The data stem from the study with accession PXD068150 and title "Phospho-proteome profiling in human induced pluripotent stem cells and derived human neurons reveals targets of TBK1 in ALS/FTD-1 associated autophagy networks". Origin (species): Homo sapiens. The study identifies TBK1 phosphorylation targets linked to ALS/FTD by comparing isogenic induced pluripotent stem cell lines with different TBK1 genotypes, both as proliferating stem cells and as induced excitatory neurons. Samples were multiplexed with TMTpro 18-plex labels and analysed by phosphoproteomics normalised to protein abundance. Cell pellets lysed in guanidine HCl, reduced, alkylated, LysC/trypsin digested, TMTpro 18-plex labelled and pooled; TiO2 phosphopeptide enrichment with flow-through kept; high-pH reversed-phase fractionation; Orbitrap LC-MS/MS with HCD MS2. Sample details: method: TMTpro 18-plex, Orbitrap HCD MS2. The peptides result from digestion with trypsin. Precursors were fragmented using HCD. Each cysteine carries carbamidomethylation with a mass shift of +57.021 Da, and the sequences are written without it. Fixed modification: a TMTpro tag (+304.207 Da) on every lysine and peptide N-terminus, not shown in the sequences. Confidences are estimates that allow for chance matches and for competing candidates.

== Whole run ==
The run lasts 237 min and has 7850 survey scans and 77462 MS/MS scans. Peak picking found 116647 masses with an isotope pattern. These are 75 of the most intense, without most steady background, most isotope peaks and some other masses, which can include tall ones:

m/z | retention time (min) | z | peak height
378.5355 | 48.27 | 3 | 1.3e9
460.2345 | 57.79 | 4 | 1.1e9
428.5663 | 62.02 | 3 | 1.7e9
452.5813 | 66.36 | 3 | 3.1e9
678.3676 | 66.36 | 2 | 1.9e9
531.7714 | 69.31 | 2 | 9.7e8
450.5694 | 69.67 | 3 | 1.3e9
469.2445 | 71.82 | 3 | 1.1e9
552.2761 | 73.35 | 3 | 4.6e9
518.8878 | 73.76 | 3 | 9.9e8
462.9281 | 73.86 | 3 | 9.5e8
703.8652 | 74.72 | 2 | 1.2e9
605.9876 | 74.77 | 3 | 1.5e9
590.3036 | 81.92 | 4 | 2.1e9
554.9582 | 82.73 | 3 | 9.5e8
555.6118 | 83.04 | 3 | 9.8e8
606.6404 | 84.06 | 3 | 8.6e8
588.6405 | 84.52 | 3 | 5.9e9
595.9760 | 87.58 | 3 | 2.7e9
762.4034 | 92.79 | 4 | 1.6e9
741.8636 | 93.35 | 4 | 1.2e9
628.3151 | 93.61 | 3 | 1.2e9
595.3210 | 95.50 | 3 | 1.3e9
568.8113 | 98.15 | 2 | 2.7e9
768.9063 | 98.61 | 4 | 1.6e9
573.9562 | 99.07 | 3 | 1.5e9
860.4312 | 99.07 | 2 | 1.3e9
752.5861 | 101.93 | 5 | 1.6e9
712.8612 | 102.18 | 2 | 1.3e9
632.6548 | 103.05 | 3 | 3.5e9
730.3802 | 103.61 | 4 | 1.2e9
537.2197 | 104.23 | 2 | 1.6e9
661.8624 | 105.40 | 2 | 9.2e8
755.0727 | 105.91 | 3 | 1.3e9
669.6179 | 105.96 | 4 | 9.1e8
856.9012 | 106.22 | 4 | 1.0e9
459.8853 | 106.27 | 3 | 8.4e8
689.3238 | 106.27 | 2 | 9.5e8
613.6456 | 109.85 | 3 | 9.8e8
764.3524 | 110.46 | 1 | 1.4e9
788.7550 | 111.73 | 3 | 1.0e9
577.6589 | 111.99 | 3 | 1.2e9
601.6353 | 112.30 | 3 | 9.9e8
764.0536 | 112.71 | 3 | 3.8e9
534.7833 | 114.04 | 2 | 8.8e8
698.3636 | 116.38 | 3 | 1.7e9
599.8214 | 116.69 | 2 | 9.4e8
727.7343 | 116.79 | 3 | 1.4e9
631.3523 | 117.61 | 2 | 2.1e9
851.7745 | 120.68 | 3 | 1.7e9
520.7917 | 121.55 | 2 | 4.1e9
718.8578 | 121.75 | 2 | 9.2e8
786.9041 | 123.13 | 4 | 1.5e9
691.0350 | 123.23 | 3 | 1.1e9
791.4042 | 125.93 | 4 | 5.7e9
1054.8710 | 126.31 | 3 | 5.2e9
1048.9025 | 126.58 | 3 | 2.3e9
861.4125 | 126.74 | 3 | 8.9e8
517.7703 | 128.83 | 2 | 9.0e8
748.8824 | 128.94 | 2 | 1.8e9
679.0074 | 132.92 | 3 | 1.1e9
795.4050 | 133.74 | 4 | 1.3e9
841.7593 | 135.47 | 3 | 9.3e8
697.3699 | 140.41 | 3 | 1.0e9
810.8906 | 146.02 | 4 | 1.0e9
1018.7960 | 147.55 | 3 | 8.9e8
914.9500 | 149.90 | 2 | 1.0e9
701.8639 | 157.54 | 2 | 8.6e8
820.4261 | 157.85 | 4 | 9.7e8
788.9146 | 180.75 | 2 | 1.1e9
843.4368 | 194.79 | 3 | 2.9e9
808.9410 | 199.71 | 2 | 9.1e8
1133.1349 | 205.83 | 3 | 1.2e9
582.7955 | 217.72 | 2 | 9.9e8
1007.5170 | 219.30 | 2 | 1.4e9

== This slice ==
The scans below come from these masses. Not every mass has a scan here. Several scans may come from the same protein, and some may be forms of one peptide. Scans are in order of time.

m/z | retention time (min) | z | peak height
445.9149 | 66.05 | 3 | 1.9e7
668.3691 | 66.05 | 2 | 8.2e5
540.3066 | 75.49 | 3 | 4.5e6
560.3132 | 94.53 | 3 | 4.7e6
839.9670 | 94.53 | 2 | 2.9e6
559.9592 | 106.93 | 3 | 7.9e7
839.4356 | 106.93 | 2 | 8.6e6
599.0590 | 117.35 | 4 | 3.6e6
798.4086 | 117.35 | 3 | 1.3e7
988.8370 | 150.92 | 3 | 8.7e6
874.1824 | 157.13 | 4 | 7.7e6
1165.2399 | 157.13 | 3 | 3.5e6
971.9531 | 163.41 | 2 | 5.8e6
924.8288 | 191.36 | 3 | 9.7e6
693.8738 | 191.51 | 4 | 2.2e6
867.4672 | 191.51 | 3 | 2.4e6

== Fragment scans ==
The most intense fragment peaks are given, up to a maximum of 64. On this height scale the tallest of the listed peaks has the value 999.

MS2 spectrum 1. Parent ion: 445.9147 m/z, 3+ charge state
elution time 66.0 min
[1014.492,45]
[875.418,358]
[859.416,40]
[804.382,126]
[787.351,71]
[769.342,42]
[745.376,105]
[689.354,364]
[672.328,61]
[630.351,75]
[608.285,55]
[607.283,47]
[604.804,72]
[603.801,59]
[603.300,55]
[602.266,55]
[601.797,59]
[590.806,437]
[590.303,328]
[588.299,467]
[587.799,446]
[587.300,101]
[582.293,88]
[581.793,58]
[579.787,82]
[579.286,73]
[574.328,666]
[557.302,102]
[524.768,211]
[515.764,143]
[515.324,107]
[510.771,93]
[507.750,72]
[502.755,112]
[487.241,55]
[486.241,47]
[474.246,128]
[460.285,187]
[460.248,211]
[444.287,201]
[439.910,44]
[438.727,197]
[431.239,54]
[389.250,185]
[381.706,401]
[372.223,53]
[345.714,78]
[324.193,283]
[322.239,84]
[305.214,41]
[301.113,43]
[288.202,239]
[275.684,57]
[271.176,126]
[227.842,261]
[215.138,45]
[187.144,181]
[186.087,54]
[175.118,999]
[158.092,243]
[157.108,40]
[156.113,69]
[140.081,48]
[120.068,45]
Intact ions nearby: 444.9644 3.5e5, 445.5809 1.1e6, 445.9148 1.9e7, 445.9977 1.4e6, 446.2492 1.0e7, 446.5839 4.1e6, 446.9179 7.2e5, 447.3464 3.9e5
Best hit: RADDNATIR
Estimated probability: 99%
Not ruled out: -
Peaks accounted for: 157.11: y1-H2O; 158.09: y1-NH3; 175.12: y1; 186.09: internal NA; 187.14: internal TI-CO; 215.14: internal TI; 271.18: y2-NH3; 288.20: y2; 301.11: internal DNA; 305.21: intact tag; 324.19: b3^2; 372.22: y3-NH3; 381.71: b4^2; 389.25: y3; 438.73: b5^2; 439.91: precursor-H2O^3; 460.29: y4; 474.25: b6^2; 515.32: b2-NH3; 515.76: b7-H2O^2; 524.77: b7^2; 557.30: y5-NH3; 574.33: y5; 630.35: b3-NH3; 672.33: y6-NH3; 689.35: y6; 745.38: b4-NH3; 787.35: y7-NH3; 804.38: y7; 859.42: b5-NH3; 875.42: y8

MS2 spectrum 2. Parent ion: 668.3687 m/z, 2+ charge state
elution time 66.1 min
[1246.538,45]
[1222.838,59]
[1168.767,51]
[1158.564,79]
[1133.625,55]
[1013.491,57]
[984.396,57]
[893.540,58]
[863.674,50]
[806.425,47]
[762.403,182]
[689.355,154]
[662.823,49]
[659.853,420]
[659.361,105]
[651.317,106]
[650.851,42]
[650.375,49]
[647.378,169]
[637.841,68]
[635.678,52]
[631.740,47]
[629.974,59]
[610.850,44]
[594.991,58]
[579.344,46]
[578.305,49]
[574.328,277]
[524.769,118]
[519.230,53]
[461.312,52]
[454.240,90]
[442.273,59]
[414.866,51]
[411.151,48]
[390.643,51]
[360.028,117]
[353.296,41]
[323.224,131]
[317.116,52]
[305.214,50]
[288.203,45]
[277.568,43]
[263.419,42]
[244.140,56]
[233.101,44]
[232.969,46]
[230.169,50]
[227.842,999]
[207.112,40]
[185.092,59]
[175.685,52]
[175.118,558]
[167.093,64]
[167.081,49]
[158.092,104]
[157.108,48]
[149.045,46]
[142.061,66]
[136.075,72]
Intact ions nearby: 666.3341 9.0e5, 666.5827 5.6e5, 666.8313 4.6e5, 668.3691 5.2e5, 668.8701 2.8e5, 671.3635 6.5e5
The same neutral mass as scan 1, at another charge and at about the same time. Shared peaks include scan 1's b7^2, y1, y2, y5 and y6.
Best hit: RADDNATIR
Estimated probability: 90%
Not ruled out: -
Peaks accounted for: 157.11: y1-H2O; 158.09: y1-NH3; 175.12: y1; 288.20: y2; 305.21: intact tag; 442.27: y4-H2O; 461.31: b1; 524.77: b7^2; 574.33: y5; 647.38: b3; 659.36: precursor-H2O^2; 659.85: precursor-NH3^2; 689.36: y6; 762.40: b4

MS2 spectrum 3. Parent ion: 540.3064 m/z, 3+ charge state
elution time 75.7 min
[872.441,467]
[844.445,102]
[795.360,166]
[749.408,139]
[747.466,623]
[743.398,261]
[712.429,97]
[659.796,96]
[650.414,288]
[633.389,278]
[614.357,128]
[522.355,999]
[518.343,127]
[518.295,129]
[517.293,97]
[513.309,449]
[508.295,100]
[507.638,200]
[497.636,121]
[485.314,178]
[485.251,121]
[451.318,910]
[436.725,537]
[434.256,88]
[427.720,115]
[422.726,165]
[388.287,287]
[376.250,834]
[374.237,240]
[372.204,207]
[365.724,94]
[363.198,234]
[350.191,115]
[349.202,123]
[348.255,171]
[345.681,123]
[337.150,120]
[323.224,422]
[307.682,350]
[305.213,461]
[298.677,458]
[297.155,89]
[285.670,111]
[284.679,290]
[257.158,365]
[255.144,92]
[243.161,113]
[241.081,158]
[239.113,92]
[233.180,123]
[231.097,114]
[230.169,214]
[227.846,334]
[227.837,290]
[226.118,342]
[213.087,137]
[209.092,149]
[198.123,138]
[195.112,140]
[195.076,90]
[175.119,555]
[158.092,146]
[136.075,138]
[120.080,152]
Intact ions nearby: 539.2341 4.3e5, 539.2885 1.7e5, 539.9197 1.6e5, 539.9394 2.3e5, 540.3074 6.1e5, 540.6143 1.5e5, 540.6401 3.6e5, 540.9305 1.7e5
Best hit: AHTEEPQAK
Estimated probability: 99%
Not ruled out: -
Peaks accounted for: 198.12: internal PQ-CO; 213.09: internal TE-H2O; 226.12: internal PQ; 231.10: internal TE; 239.11: internal HT; 257.16: b2^2; 297.16: internal PQA; 298.68: b3-H2O^2; 305.21: intact tag; 307.68: b3^2; 348.26: a1; 363.20: b4-H2O^2; 365.72: y4-NH3^2; 372.20: b4^2; 374.24: y4^2; 376.25: b1; 427.72: b5-H2O^2; 436.73: b5^2; 451.32: y1; 485.25: b6^2; 485.31: a2; 513.31: b2; 522.36: y2; 614.36: b3; 633.39: y3-NH3; 650.41: y3; 743.40: b4; 747.47: y4; 844.45: a5; 872.44: b5

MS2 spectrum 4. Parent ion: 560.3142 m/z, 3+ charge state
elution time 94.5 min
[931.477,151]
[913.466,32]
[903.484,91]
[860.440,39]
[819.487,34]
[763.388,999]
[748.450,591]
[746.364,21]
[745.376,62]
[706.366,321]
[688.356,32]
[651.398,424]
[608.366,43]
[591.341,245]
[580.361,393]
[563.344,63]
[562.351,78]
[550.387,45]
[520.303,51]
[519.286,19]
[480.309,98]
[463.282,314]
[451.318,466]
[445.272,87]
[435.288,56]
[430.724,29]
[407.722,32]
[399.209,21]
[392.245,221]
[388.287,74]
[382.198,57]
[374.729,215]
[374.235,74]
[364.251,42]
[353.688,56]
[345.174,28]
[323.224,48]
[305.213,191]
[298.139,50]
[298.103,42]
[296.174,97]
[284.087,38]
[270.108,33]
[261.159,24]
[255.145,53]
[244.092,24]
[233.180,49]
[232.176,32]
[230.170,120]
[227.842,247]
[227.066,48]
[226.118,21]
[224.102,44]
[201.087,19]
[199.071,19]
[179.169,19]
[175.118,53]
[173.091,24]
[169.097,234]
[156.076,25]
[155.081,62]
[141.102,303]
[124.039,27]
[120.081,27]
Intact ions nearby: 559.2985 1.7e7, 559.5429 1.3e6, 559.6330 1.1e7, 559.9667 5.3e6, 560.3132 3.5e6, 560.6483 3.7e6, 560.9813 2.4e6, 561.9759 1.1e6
Best hit: SAQDGPAPAEK
Estimated probability: 99%
Not ruled out: -
Peaks accounted for: 141.10: internal PA-CO; 155.08: internal GP; 169.10: internal PA; 173.09: internal AE-CO; 201.09: internal AE; 226.12: internal GPA; 244.09: internal QD; 270.11: internal DGP; 298.14: internal PAE; 305.21: intact tag; 364.25: a1; 374.73: y4^2; 392.25: b1; 435.29: a2; 445.27: b2-H2O; 451.32: y1; 463.28: b2; 562.35: y2-H2O; 563.34: a3; 580.36: y2; 591.34: b3; 651.40: y3; 688.36: b4-H2O; 706.37: b4; 745.38: b5-H2O; 746.36: b5-NH3; 748.45: y4; 763.39: b5; 819.49: y5; 860.44: b6; 903.48: a7; 913.47: b7-H2O; 931.48: b7

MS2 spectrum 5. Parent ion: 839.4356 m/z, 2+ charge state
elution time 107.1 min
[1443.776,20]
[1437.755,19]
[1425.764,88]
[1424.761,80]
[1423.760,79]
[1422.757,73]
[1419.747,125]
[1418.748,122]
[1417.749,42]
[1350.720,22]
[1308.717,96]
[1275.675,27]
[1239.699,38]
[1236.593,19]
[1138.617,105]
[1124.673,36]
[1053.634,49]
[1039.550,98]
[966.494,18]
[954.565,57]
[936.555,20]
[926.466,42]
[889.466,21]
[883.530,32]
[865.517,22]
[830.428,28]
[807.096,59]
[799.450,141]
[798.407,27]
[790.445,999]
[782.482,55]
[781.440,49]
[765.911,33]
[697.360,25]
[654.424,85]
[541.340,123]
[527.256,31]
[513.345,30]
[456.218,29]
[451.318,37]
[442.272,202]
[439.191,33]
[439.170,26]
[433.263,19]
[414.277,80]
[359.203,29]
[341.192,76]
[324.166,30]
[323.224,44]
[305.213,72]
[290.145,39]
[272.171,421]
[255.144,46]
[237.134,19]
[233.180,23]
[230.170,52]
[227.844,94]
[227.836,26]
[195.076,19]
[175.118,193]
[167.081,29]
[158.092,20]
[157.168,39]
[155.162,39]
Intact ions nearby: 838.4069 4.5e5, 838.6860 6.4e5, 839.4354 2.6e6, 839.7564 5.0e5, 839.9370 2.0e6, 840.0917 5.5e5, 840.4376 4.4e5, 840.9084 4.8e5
Best hit: HVLQTAVADS(ph)PR
Estimated probability: 99%
Not ruled out: -
Peaks accounted for: 158.09: y1-NH3; 175.12: y1; 255.14: y2-NH3; 272.17: y2; 305.21: intact tag; 341.19: y3-H3PO4; 414.28: a1; 439.17: y3; 442.27: b1; 456.22: y4-H3PO4; 513.35: a2; 527.26: y5-H3PO4; 541.34: b2; 654.42: b3; 697.36: y7-H3PO4; 782.48: b4; 790.45: precursor-H3PO4^2; 798.41: y8-H3PO4; 830.43: precursor-H2O^2; 865.52: b5-H2O; 883.53: b5; 926.47: y9-H3PO4; 936.56: b6-H2O; 954.57: b6; 1039.55: y10-H3PO4; 1053.63: b7; 1124.67: b8; 1138.62: y11-H3PO4; 1236.59: y11; 1239.70: b9; 1308.72: b10-H3PO4

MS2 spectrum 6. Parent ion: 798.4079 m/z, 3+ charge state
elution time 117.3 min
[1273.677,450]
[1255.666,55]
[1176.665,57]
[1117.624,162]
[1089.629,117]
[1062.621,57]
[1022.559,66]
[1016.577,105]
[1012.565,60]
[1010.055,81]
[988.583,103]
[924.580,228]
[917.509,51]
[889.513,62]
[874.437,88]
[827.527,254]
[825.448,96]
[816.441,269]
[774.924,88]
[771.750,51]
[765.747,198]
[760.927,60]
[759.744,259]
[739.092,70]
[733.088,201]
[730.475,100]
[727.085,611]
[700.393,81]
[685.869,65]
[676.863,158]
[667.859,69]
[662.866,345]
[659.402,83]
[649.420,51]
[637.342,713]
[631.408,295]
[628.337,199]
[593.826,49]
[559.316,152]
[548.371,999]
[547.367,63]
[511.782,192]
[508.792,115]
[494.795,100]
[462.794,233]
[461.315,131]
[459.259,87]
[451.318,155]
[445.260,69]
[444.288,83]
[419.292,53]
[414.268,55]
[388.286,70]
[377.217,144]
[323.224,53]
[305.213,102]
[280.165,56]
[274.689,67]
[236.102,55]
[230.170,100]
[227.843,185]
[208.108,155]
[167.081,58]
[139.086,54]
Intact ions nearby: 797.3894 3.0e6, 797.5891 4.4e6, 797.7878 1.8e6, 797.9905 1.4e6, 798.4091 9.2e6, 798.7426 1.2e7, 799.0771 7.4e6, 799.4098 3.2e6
Best hit: RPGNSTVTSS(ph)PPVT(ph)PK
Estimated probability: 80%
Not ruled out: RPGNSTVTS(ph)SPPVT(ph)PK (15%)
Peaks accounted for, taking the likeliest candidate: 274.69: y2^2; 305.21: intact tag; 414.27: y5-H3PO4^2; 451.32: y1; 459.26: b6^2; 461.32: b1; 462.79: y6-H3PO4^2; 508.79: b7^2; 511.78: y6^2; 548.37: y2; 559.32: b8^2; 593.83: b9-H2O^2; 631.41: y3-H3PO4; 637.34: b10-H3PO4^2; 685.87: b11-H3PO4^2; 730.48: y4-H3PO4; 765.75: precursor-H3PO4^3; 827.53: y5-H3PO4; 874.44: b14-H3PO4^2; 889.51: a6; 917.51: b6; 924.58: y6-H3PO4; 988.58: a7; 1016.58: b7; 1022.56: y6; 1089.63: a8; 1117.62: b8; 1273.68: b10-H3PO4

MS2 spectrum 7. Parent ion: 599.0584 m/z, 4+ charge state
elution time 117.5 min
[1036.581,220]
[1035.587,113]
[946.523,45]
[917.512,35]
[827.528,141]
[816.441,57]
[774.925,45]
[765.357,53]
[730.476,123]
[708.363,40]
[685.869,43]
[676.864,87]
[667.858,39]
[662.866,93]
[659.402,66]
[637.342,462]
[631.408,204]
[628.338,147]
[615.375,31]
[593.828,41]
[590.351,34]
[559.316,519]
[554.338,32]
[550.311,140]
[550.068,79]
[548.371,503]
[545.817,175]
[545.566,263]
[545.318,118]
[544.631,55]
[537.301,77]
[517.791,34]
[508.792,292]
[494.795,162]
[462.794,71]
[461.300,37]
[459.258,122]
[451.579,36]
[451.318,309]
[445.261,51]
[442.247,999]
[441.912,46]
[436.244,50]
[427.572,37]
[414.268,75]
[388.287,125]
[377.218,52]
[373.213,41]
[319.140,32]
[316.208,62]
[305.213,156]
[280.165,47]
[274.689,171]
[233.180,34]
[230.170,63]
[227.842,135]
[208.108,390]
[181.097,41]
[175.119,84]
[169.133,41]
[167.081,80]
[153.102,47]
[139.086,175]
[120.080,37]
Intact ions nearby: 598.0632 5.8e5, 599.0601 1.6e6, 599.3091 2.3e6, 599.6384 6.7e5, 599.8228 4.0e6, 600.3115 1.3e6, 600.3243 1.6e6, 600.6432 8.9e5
Best hit: RPGNSTVTSS(ph)PPVT(ph)PK
Estimated probability: 40%
Not ruled out: RPGNSTVTS(ph)SPPVT(ph)PK (30%); RPGNSTVT(ph)SSPPVT(ph)PK (25%)
Peaks accounted for, taking the likeliest candidate: 274.69: y2^2; 305.21: intact tag; 316.21: y3-H3PO4^2; 414.27: y5-H3PO4^2; 451.32: y1; 459.26: b6^2; 462.79: y6-H3PO4^2; 508.79: b7^2; 548.37: y2; 550.31: b8-H2O^2; 559.32: b8^2; 593.83: b9-H2O^2; 631.41: y3-H3PO4; 637.34: b10-H3PO4^2; 685.87: b11-H3PO4^2; 730.48: y4-H3PO4; 827.53: y5-H3PO4; 917.51: b6

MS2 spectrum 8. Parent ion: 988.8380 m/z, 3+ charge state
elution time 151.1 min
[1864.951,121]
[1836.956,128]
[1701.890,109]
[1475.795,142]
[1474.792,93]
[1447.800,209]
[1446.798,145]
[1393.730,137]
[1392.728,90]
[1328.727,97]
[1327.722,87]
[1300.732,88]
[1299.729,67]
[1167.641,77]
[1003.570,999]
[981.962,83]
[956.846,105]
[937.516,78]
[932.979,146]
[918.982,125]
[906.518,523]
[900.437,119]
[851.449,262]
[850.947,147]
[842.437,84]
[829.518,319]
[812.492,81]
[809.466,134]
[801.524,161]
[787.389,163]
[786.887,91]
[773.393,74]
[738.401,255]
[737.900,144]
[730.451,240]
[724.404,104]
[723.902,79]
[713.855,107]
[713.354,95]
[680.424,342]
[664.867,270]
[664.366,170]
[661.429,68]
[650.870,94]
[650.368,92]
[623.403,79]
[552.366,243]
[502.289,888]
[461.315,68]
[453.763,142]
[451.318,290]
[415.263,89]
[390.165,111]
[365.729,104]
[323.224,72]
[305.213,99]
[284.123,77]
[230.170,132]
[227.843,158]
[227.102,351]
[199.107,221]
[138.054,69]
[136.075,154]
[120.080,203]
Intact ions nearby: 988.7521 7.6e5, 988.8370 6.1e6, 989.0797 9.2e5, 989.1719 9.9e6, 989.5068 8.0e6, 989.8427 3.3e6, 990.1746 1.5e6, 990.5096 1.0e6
Best hit: RTVS(ph)VPSEGQFPEYPPEGATK
Estimated probability: 95%
Not ruled out: -
Peaks accounted for: 120.08: immonium F; 136.08: immonium Y; 199.11: internal PE-CO; 227.10: internal PE; 284.12: internal PEG; 305.21: intact tag; 365.73: b4-H3PO4^2; 390.17: internal PEY; 415.26: b5-H3PO4^2; 451.32: y1; 453.76: y6^2; 461.32: b1; 502.29: y7^2; 552.37: y2; 623.40: y3; 661.43: b3; 664.37: b10-H3PO4^2; 664.87: b10-H3PO4^2 M+1; 680.42: y4; 713.35: b10^2; 713.86: b10^2 M+1; 730.45: b4-H3PO4; 737.90: b11-H3PO4^2; 738.40: b11-H3PO4^2 M+1; 786.89: b11^2; 787.39: b11^2 M+1; 809.47: y5; 829.52: b5-H3PO4; 850.95: b13-H3PO4^2; 851.45: b13-H3PO4^2 M+1; 906.52: y6; 1003.57: y7; 1327.72: b10-H3PO4; 1328.73: b10-H3PO4 M+1; 1392.73: y10; 1393.73: y10 M+1; 1474.79: b11-H3PO4; 1475.80: b11-H3PO4 M+1

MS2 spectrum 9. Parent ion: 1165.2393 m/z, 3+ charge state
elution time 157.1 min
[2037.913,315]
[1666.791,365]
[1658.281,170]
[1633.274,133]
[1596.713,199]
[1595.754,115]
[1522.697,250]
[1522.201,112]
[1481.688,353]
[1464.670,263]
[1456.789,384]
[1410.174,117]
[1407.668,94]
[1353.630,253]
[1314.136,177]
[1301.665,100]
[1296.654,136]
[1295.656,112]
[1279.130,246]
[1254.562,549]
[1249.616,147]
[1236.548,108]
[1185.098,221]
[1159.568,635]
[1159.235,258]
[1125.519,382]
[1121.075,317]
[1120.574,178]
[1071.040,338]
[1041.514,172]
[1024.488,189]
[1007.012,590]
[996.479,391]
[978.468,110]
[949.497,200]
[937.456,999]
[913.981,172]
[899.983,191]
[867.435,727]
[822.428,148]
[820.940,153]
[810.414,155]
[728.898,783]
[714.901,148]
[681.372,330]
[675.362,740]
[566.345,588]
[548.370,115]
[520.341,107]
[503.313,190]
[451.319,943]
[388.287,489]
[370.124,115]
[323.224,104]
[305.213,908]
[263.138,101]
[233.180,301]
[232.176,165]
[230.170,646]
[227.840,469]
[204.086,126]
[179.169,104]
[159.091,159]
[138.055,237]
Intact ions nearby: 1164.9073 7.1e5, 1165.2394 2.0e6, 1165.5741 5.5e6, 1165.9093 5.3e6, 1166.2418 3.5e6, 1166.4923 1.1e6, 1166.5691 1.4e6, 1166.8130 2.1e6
Best hit: PTGDFDSKPSWADQVEEEGEDDK
Estimated probability: 99%
Not ruled out: -
Peaks accounted for: 159.09: immonium W; 305.21: intact tag; 451.32: y1; 503.31: b2; 520.34: internal SK; 566.35: y2; 675.36: b4; 681.37: y3; 728.90: b8^2; 810.41: y4; 820.94: b10^2; 822.43: b5; 867.44: y5; 913.98: b11^2; 937.46: b6; 949.50: b12^2; 978.47: y6-H2O; 996.48: y6; 1007.01: b13^2; 1024.49: b7; 1071.04: b14^2; 1120.57: b15^2; 1121.08: b15^2 M+1; 1125.52: y7; 1159.24: precursor-H2O^3; 1159.57: precursor-NH3^3; 1185.10: b16^2; 1236.55: y8-H2O; 1249.62: b17^2; 1254.56: y8; 1279.13: y17^2; 1314.14: b18^2; 1353.63: y9; 1410.17: y19^2; 1456.79: b8; 1464.67: b21^2; 1481.69: y10; 1522.20: b22^2; 1522.70: b22^2 M+1; 1596.71: y11; 2037.91: y15

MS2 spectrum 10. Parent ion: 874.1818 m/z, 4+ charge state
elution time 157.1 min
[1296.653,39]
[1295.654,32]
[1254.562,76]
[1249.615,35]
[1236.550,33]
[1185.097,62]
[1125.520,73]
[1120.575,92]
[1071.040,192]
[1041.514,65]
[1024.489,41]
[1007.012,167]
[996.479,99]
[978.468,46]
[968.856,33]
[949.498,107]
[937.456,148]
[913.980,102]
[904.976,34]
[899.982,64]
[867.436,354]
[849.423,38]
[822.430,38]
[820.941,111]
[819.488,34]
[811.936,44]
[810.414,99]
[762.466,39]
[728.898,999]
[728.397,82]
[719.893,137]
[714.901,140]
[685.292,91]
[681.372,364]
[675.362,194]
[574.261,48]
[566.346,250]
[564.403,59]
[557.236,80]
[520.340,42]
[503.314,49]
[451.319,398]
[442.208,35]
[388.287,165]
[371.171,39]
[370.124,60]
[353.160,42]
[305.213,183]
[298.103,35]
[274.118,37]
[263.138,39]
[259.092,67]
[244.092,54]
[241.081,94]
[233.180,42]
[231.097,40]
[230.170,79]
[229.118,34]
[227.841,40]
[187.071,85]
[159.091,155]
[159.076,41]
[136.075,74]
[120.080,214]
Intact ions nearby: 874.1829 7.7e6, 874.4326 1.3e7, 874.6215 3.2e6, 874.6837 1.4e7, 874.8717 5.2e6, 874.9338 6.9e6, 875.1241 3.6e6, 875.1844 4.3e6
Same neutral mass as scan 9, in a different charge state and at about the same time. Recurring here: scan 9's y1, y2, y3, y4, y5, y6, y7 and y8.
Best hit: PTGDFDSKPSWADQVEEEGEDDK
Estimated probability: 99%
Not ruled out: -
Peaks accounted for: 120.08: immonium F; 159.08: internal TG; 159.09: immonium W; 187.07: internal AD; 229.12: internal VE; 231.10: internal EE-CO; 241.08: internal EE-H2O; 244.09: internal DQ; 259.09: internal EE; 274.12: internal SW; 305.21: intact tag; 353.16: internal PSW-H2O; 371.17: internal PSW; 442.21: internal PSWA; 451.32: y1; 503.31: b2; 520.34: internal SK; 557.24: internal PSWAD; 566.35: y2; 675.36: b4; 681.37: y3; 685.29: internal PSWADQ; 719.89: b8-H2O^2; 728.90: b8^2; 810.41: y4; 811.94: b10-H2O^2; 820.94: b10^2; 822.43: b5; 849.42: y5-H2O; 867.44: y5; 904.98: b11-H2O^2; 913.98: b11^2; 937.46: b6; 949.50: b12^2; 978.47: y6-H2O; 996.48: y6; 1007.01: b13^2; 1024.49: b7; 1071.04: b14^2; 1120.58: b15^2; 1125.52: y7; 1185.10: b16^2; 1236.55: y8-H2O; 1249.62: b17^2; 1254.56: y8

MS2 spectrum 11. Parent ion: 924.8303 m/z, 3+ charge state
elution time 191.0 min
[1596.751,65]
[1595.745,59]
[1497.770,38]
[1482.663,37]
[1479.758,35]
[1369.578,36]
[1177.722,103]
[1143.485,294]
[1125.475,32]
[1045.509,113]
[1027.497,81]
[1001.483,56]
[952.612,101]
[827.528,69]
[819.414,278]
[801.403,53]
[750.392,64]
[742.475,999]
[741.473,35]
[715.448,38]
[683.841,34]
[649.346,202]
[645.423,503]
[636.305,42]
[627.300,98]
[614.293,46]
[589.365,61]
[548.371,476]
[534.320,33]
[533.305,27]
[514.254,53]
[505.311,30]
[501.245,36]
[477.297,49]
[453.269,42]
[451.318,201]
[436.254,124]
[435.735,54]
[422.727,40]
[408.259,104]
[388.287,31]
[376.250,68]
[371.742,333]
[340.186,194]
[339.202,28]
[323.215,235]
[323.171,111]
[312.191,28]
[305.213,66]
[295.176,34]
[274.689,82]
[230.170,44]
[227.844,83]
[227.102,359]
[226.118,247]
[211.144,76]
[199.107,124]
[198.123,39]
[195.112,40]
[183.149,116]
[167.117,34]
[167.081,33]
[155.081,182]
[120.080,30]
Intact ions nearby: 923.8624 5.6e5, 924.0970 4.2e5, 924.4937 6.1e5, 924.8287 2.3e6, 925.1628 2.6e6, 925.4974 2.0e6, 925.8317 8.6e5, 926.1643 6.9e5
Best hit: ATGDTS(ph)PEPELLPGAPLPPPK
Estimated probability: 99%
Not ruled out: -
Peaks accounted for: 155.08: internal PG; 167.12: internal PP-CO; 183.15: internal LP-CO; 195.11: internal PP; 199.11: internal PE-CO; 211.14: internal LP; 226.12: internal PGA; 227.10: internal PE; 274.69: y2^2; 305.21: intact tag; 323.17: internal PGAP; 323.22: y3^2; 339.20: internal LPGA; 340.19: internal PEL; 371.74: y4^2; 376.25: b1; 436.25: internal PGAPL; 451.32: y1; 453.27: internal PELL; 477.30: b2; 533.31: internal PGAPLP; 534.32: b3; 548.37: y2; 589.37: y9^2; 645.42: y3; 649.35: b4; 742.48: y4; 750.39: b5; 819.41: b6-H3PO4; 952.61: y6; 1045.51: b8-H3PO4; 1125.48: b8-H2O; 1143.49: b8; 1177.72: y9; 1369.58: b10; 1482.66: b11; 1497.77: b12-H3PO4; 1595.75: b12; 1596.75: b12 M+1

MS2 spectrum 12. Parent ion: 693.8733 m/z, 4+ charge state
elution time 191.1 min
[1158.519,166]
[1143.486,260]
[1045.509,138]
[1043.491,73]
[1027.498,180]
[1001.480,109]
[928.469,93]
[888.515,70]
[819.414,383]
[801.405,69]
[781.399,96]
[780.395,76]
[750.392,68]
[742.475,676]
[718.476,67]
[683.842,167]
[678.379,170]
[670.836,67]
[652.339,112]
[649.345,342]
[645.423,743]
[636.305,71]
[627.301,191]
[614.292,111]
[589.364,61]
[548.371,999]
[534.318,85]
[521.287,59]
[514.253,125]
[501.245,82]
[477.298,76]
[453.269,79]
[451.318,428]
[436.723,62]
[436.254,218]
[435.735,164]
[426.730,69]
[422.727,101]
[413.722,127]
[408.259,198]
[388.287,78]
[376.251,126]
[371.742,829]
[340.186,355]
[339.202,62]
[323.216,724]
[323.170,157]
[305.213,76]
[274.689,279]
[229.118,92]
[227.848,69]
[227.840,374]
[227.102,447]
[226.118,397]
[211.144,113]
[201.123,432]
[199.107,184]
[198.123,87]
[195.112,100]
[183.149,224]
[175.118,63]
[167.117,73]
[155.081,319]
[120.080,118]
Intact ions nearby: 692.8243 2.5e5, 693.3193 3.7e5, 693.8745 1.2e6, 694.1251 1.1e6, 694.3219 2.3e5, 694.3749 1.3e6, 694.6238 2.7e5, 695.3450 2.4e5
The same neutral mass as scan 11, in a different charge state and at about the same time. The peaks in common include that scan's y1, y2, y2^2, y3, y3^2, y4, y4^2 and y9^2.
Best hit: ATGDTS(ph)PEPELLPGAPLPPPK
Estimated probability: 95%
Not ruled out: -
Peaks accounted for: 155.08: internal PG; 167.12: internal PP-CO; 183.15: internal LP-CO; 195.11: internal PP; 199.11: internal PE-CO; 211.14: internal LP; 226.12: internal PGA; 227.10: internal PE; 274.69: y2^2; 305.21: intact tag; 323.17: internal PGAP; 323.22: y3^2; 339.20: internal LPGA; 340.19: internal PEL; 371.74: y4^2; 376.25: b1; 436.25: internal PGAPL; 451.32: y1; 453.27: internal PELL; 477.30: b2; 534.32: b3; 548.37: y2; 589.36: y9^2; 645.42: y3; 649.35: b4; 742.48: y4; 750.39: b5; 819.41: b6-H3PO4; 1045.51: b8-H3PO4; 1143.49: b8

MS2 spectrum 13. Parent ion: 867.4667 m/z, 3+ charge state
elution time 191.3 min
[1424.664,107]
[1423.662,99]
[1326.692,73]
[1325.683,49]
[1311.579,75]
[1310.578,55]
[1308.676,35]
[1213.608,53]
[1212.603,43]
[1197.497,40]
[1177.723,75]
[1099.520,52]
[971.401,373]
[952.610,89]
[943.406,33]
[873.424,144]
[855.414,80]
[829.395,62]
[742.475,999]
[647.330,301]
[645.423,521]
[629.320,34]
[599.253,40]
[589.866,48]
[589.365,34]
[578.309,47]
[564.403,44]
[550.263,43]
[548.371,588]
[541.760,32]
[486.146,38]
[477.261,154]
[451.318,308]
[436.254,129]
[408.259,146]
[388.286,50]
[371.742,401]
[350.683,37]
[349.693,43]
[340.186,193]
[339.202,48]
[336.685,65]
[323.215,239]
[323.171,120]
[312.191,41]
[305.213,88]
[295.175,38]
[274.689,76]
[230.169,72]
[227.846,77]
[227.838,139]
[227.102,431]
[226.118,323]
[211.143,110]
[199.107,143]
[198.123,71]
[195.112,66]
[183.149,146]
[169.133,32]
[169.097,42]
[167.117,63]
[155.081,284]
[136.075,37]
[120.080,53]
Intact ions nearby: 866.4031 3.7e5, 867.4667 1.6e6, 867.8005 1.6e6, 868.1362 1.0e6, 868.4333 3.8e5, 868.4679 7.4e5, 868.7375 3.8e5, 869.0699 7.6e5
Compared with scan 12, the neutral mass is about 172.09 Da lighter. The two peak together, so the shorter may have broken off the longer in the ion source. Recurring here: scan 12's y1, y2, y2^2, y3, y3^2, y4, y4^2 and y9^2. Shifted by that mass: scan 12's b4 to 477.26 (b2 here), b5 to 578.31 (b3 here), b8 to 971.40 (b6 here).
Best hit: GDTS(ph)PEPELLPGAPLPPPK
Estimated probability: 99%
Not ruled out: -
Peaks accounted for: 155.08: internal PG; 167.12: internal PP-CO; 169.10: internal AP; 183.15: internal LP-CO; 195.11: internal PP; 199.11: internal PE-CO; 211.14: internal LP; 226.12: internal PGA; 227.10: internal PE; 274.69: y2^2; 305.21: intact tag; 323.17: internal PGAP; 323.22: y3^2; 339.20: internal LPGA; 340.19: internal PEL; 371.74: y4^2; 436.25: internal PGAPL; 451.32: y1; 477.26: b2; 548.37: y2; 578.31: b3; 589.37: y9^2; 589.87: y9^2 M+1; 645.42: y3; 647.33: b4-H3PO4; 742.48: y4; 873.42: b6-H3PO4; 943.41: a6; 952.61: y6; 971.40: b6; 1099.52: b8-H3PO4; 1177.72: y9; 1197.50: b8; 1212.60: b9-H3PO4; 1213.61: b9-H3PO4 M+1; 1310.58: b9; 1311.58: b9 M+1; 1325.68: b10-H3PO4; 1326.69: b10-H3PO4 M+1; 1423.66: b10; 1424.66: b10 M+1

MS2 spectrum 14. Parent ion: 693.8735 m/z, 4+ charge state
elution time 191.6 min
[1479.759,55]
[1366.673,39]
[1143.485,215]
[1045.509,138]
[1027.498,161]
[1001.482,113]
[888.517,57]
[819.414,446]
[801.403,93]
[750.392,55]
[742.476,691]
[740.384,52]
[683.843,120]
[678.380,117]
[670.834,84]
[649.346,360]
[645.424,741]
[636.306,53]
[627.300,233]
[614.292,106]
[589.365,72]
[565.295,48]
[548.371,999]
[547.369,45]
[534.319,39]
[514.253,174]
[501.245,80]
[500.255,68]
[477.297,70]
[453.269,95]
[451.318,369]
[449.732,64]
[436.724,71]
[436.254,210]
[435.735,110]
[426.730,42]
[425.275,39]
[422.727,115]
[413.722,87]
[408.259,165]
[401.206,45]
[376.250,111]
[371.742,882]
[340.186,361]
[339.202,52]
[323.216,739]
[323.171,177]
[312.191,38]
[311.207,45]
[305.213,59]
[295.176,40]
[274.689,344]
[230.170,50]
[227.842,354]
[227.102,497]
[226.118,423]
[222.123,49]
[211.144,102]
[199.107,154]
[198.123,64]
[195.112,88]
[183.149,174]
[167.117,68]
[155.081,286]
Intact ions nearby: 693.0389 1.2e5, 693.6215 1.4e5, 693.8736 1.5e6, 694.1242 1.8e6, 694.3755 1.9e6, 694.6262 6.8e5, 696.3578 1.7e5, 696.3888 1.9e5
The same precursor as scan 12. Recurring here: that scan's y1, y2, y2^2, y3, y3^2, y4, y4^2 and y9^2.
Best hit: ATGDTS(ph)PEPELLPGAPLPPPK
Estimated probability: 98%
Not ruled out: -
Peaks accounted for: 155.08: internal PG; 167.12: internal PP-CO; 183.15: internal LP-CO; 195.11: internal PP; 199.11: internal PE-CO; 211.14: internal LP; 226.12: internal PGA; 227.10: internal PE; 274.69: y2^2; 305.21: intact tag; 323.17: internal PGAP; 323.22: y3^2; 339.20: internal LPGA; 340.19: internal PEL; 371.74: y4^2; 376.25: b1; 436.25: internal PGAPL; 451.32: y1; 453.27: internal PELL; 477.30: b2; 534.32: b3; 548.37: y2; 589.37: y9^2; 645.42: y3; 649.35: b4; 742.48: y4; 750.39: b5; 819.41: b6-H3PO4; 1045.51: b8-H3PO4; 1143.49: b8

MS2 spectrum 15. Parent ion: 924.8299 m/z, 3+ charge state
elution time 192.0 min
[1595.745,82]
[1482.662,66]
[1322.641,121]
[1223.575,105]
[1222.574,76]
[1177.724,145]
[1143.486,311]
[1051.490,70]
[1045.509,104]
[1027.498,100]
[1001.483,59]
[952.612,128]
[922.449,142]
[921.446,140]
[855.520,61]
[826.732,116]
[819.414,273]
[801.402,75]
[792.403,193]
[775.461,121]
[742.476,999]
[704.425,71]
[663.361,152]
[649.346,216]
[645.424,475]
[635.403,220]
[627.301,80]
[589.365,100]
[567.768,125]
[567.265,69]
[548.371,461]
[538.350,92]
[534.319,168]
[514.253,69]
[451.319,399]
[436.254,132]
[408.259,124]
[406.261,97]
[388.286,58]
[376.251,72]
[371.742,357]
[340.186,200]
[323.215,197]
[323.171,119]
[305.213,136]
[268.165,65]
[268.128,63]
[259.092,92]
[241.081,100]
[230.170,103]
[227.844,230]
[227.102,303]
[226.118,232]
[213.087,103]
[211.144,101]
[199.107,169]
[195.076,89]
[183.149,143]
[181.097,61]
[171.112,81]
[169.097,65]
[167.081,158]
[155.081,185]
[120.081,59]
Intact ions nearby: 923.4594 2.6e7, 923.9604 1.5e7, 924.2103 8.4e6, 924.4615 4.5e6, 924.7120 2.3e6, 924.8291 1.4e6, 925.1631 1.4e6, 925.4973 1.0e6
The same precursor as scan 11. Shared peaks include scan 11's y2, y3, y3^2, y4, y4^2, y6, y9 and y9^2.
Best hit: ATGDTS(ph)PEPELLPGAPLPPPK
Estimated probability: 80%
Not ruled out: ATGDT(ph)SPEPELLPGAPLPPPK (20%)
Peaks accounted for, taking the likeliest candidate: 155.08: internal PG; 169.10: internal AP; 183.15: internal LP-CO; 199.11: internal PE-CO; 211.14: internal LP; 226.12: internal PGA; 227.10: internal PE; 268.17: internal LPG; 305.21: intact tag; 323.17: internal PGAP; 323.22: y3^2; 340.19: internal PEL; 371.74: y4^2; 376.25: b1; 436.25: internal PGAPL; 451.32: y1; 534.32: b3; 548.37: y2; 589.37: y9^2; 645.42: y3; 649.35: b4; 742.48: y4; 819.41: b6-H3PO4; 952.61: y6; 1045.51: b8-H3PO4; 1143.49: b8; 1177.72: y9; 1482.66: b11; 1595.75: b12

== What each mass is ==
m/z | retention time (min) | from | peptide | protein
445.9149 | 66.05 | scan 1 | RADDNATIR | EIF3G
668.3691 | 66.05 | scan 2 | RADDNATIR | EIF3G
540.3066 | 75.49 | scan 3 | AHTEEPQAK | ELAC2
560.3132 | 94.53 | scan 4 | SAQDGPAPAEK | ELAC2
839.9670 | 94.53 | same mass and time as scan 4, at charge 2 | SAQDGPAPAEK | ELAC2
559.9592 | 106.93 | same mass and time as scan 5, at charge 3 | HVLQTAVADS(ph)PR | TICRR
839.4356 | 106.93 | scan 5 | HVLQTAVADS(ph)PR | TICRR
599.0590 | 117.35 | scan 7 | RPGNSTVTSS(ph)PPVT(ph)PK (site uncertain) | TICRR
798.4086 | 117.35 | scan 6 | RPGNSTVTSS(ph)PPVT(ph)PK (site uncertain) | TICRR
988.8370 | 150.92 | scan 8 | RTVS(ph)VPSEGQFPEYPPEGATK | RASAL2
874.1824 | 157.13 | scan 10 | PTGDFDSKPSWADQVEEEGEDDK | EIF3G
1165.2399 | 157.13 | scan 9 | PTGDFDSKPSWADQVEEEGEDDK | EIF3G
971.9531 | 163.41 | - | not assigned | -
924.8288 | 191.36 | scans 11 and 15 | ATGDTS(ph)PEPELLPGAPLPPPK | EIF3G
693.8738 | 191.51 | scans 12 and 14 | ATGDTS(ph)PEPELLPGAPLPPPK | EIF3G
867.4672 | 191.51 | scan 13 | GDTS(ph)PEPELLPGAPLPPPK | EIF3G

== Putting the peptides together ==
- Scans 1, 2, 9, 10, 11, 12, 13, 14 and 15: 4 peptides of Eukaryotic translation initiation factor 3 subunit G (EIF3G, O75821). These scans cover residues 2-24, 37-57 and 234-242 of its 320 residues.
- Scans 3 and 4: 2 peptides of Zinc phosphodiesterase ELAC protein 2 (ELAC2, Q9BQ52). These scans cover residues 466-476 and 813-821 of its 826 residues.
- Scans 5, 6 and 7: 2 peptides of Treslin (TICRR, Q7Z2Z1). These scans cover residues 432-443 and 1294-1309 of its 1910 residues.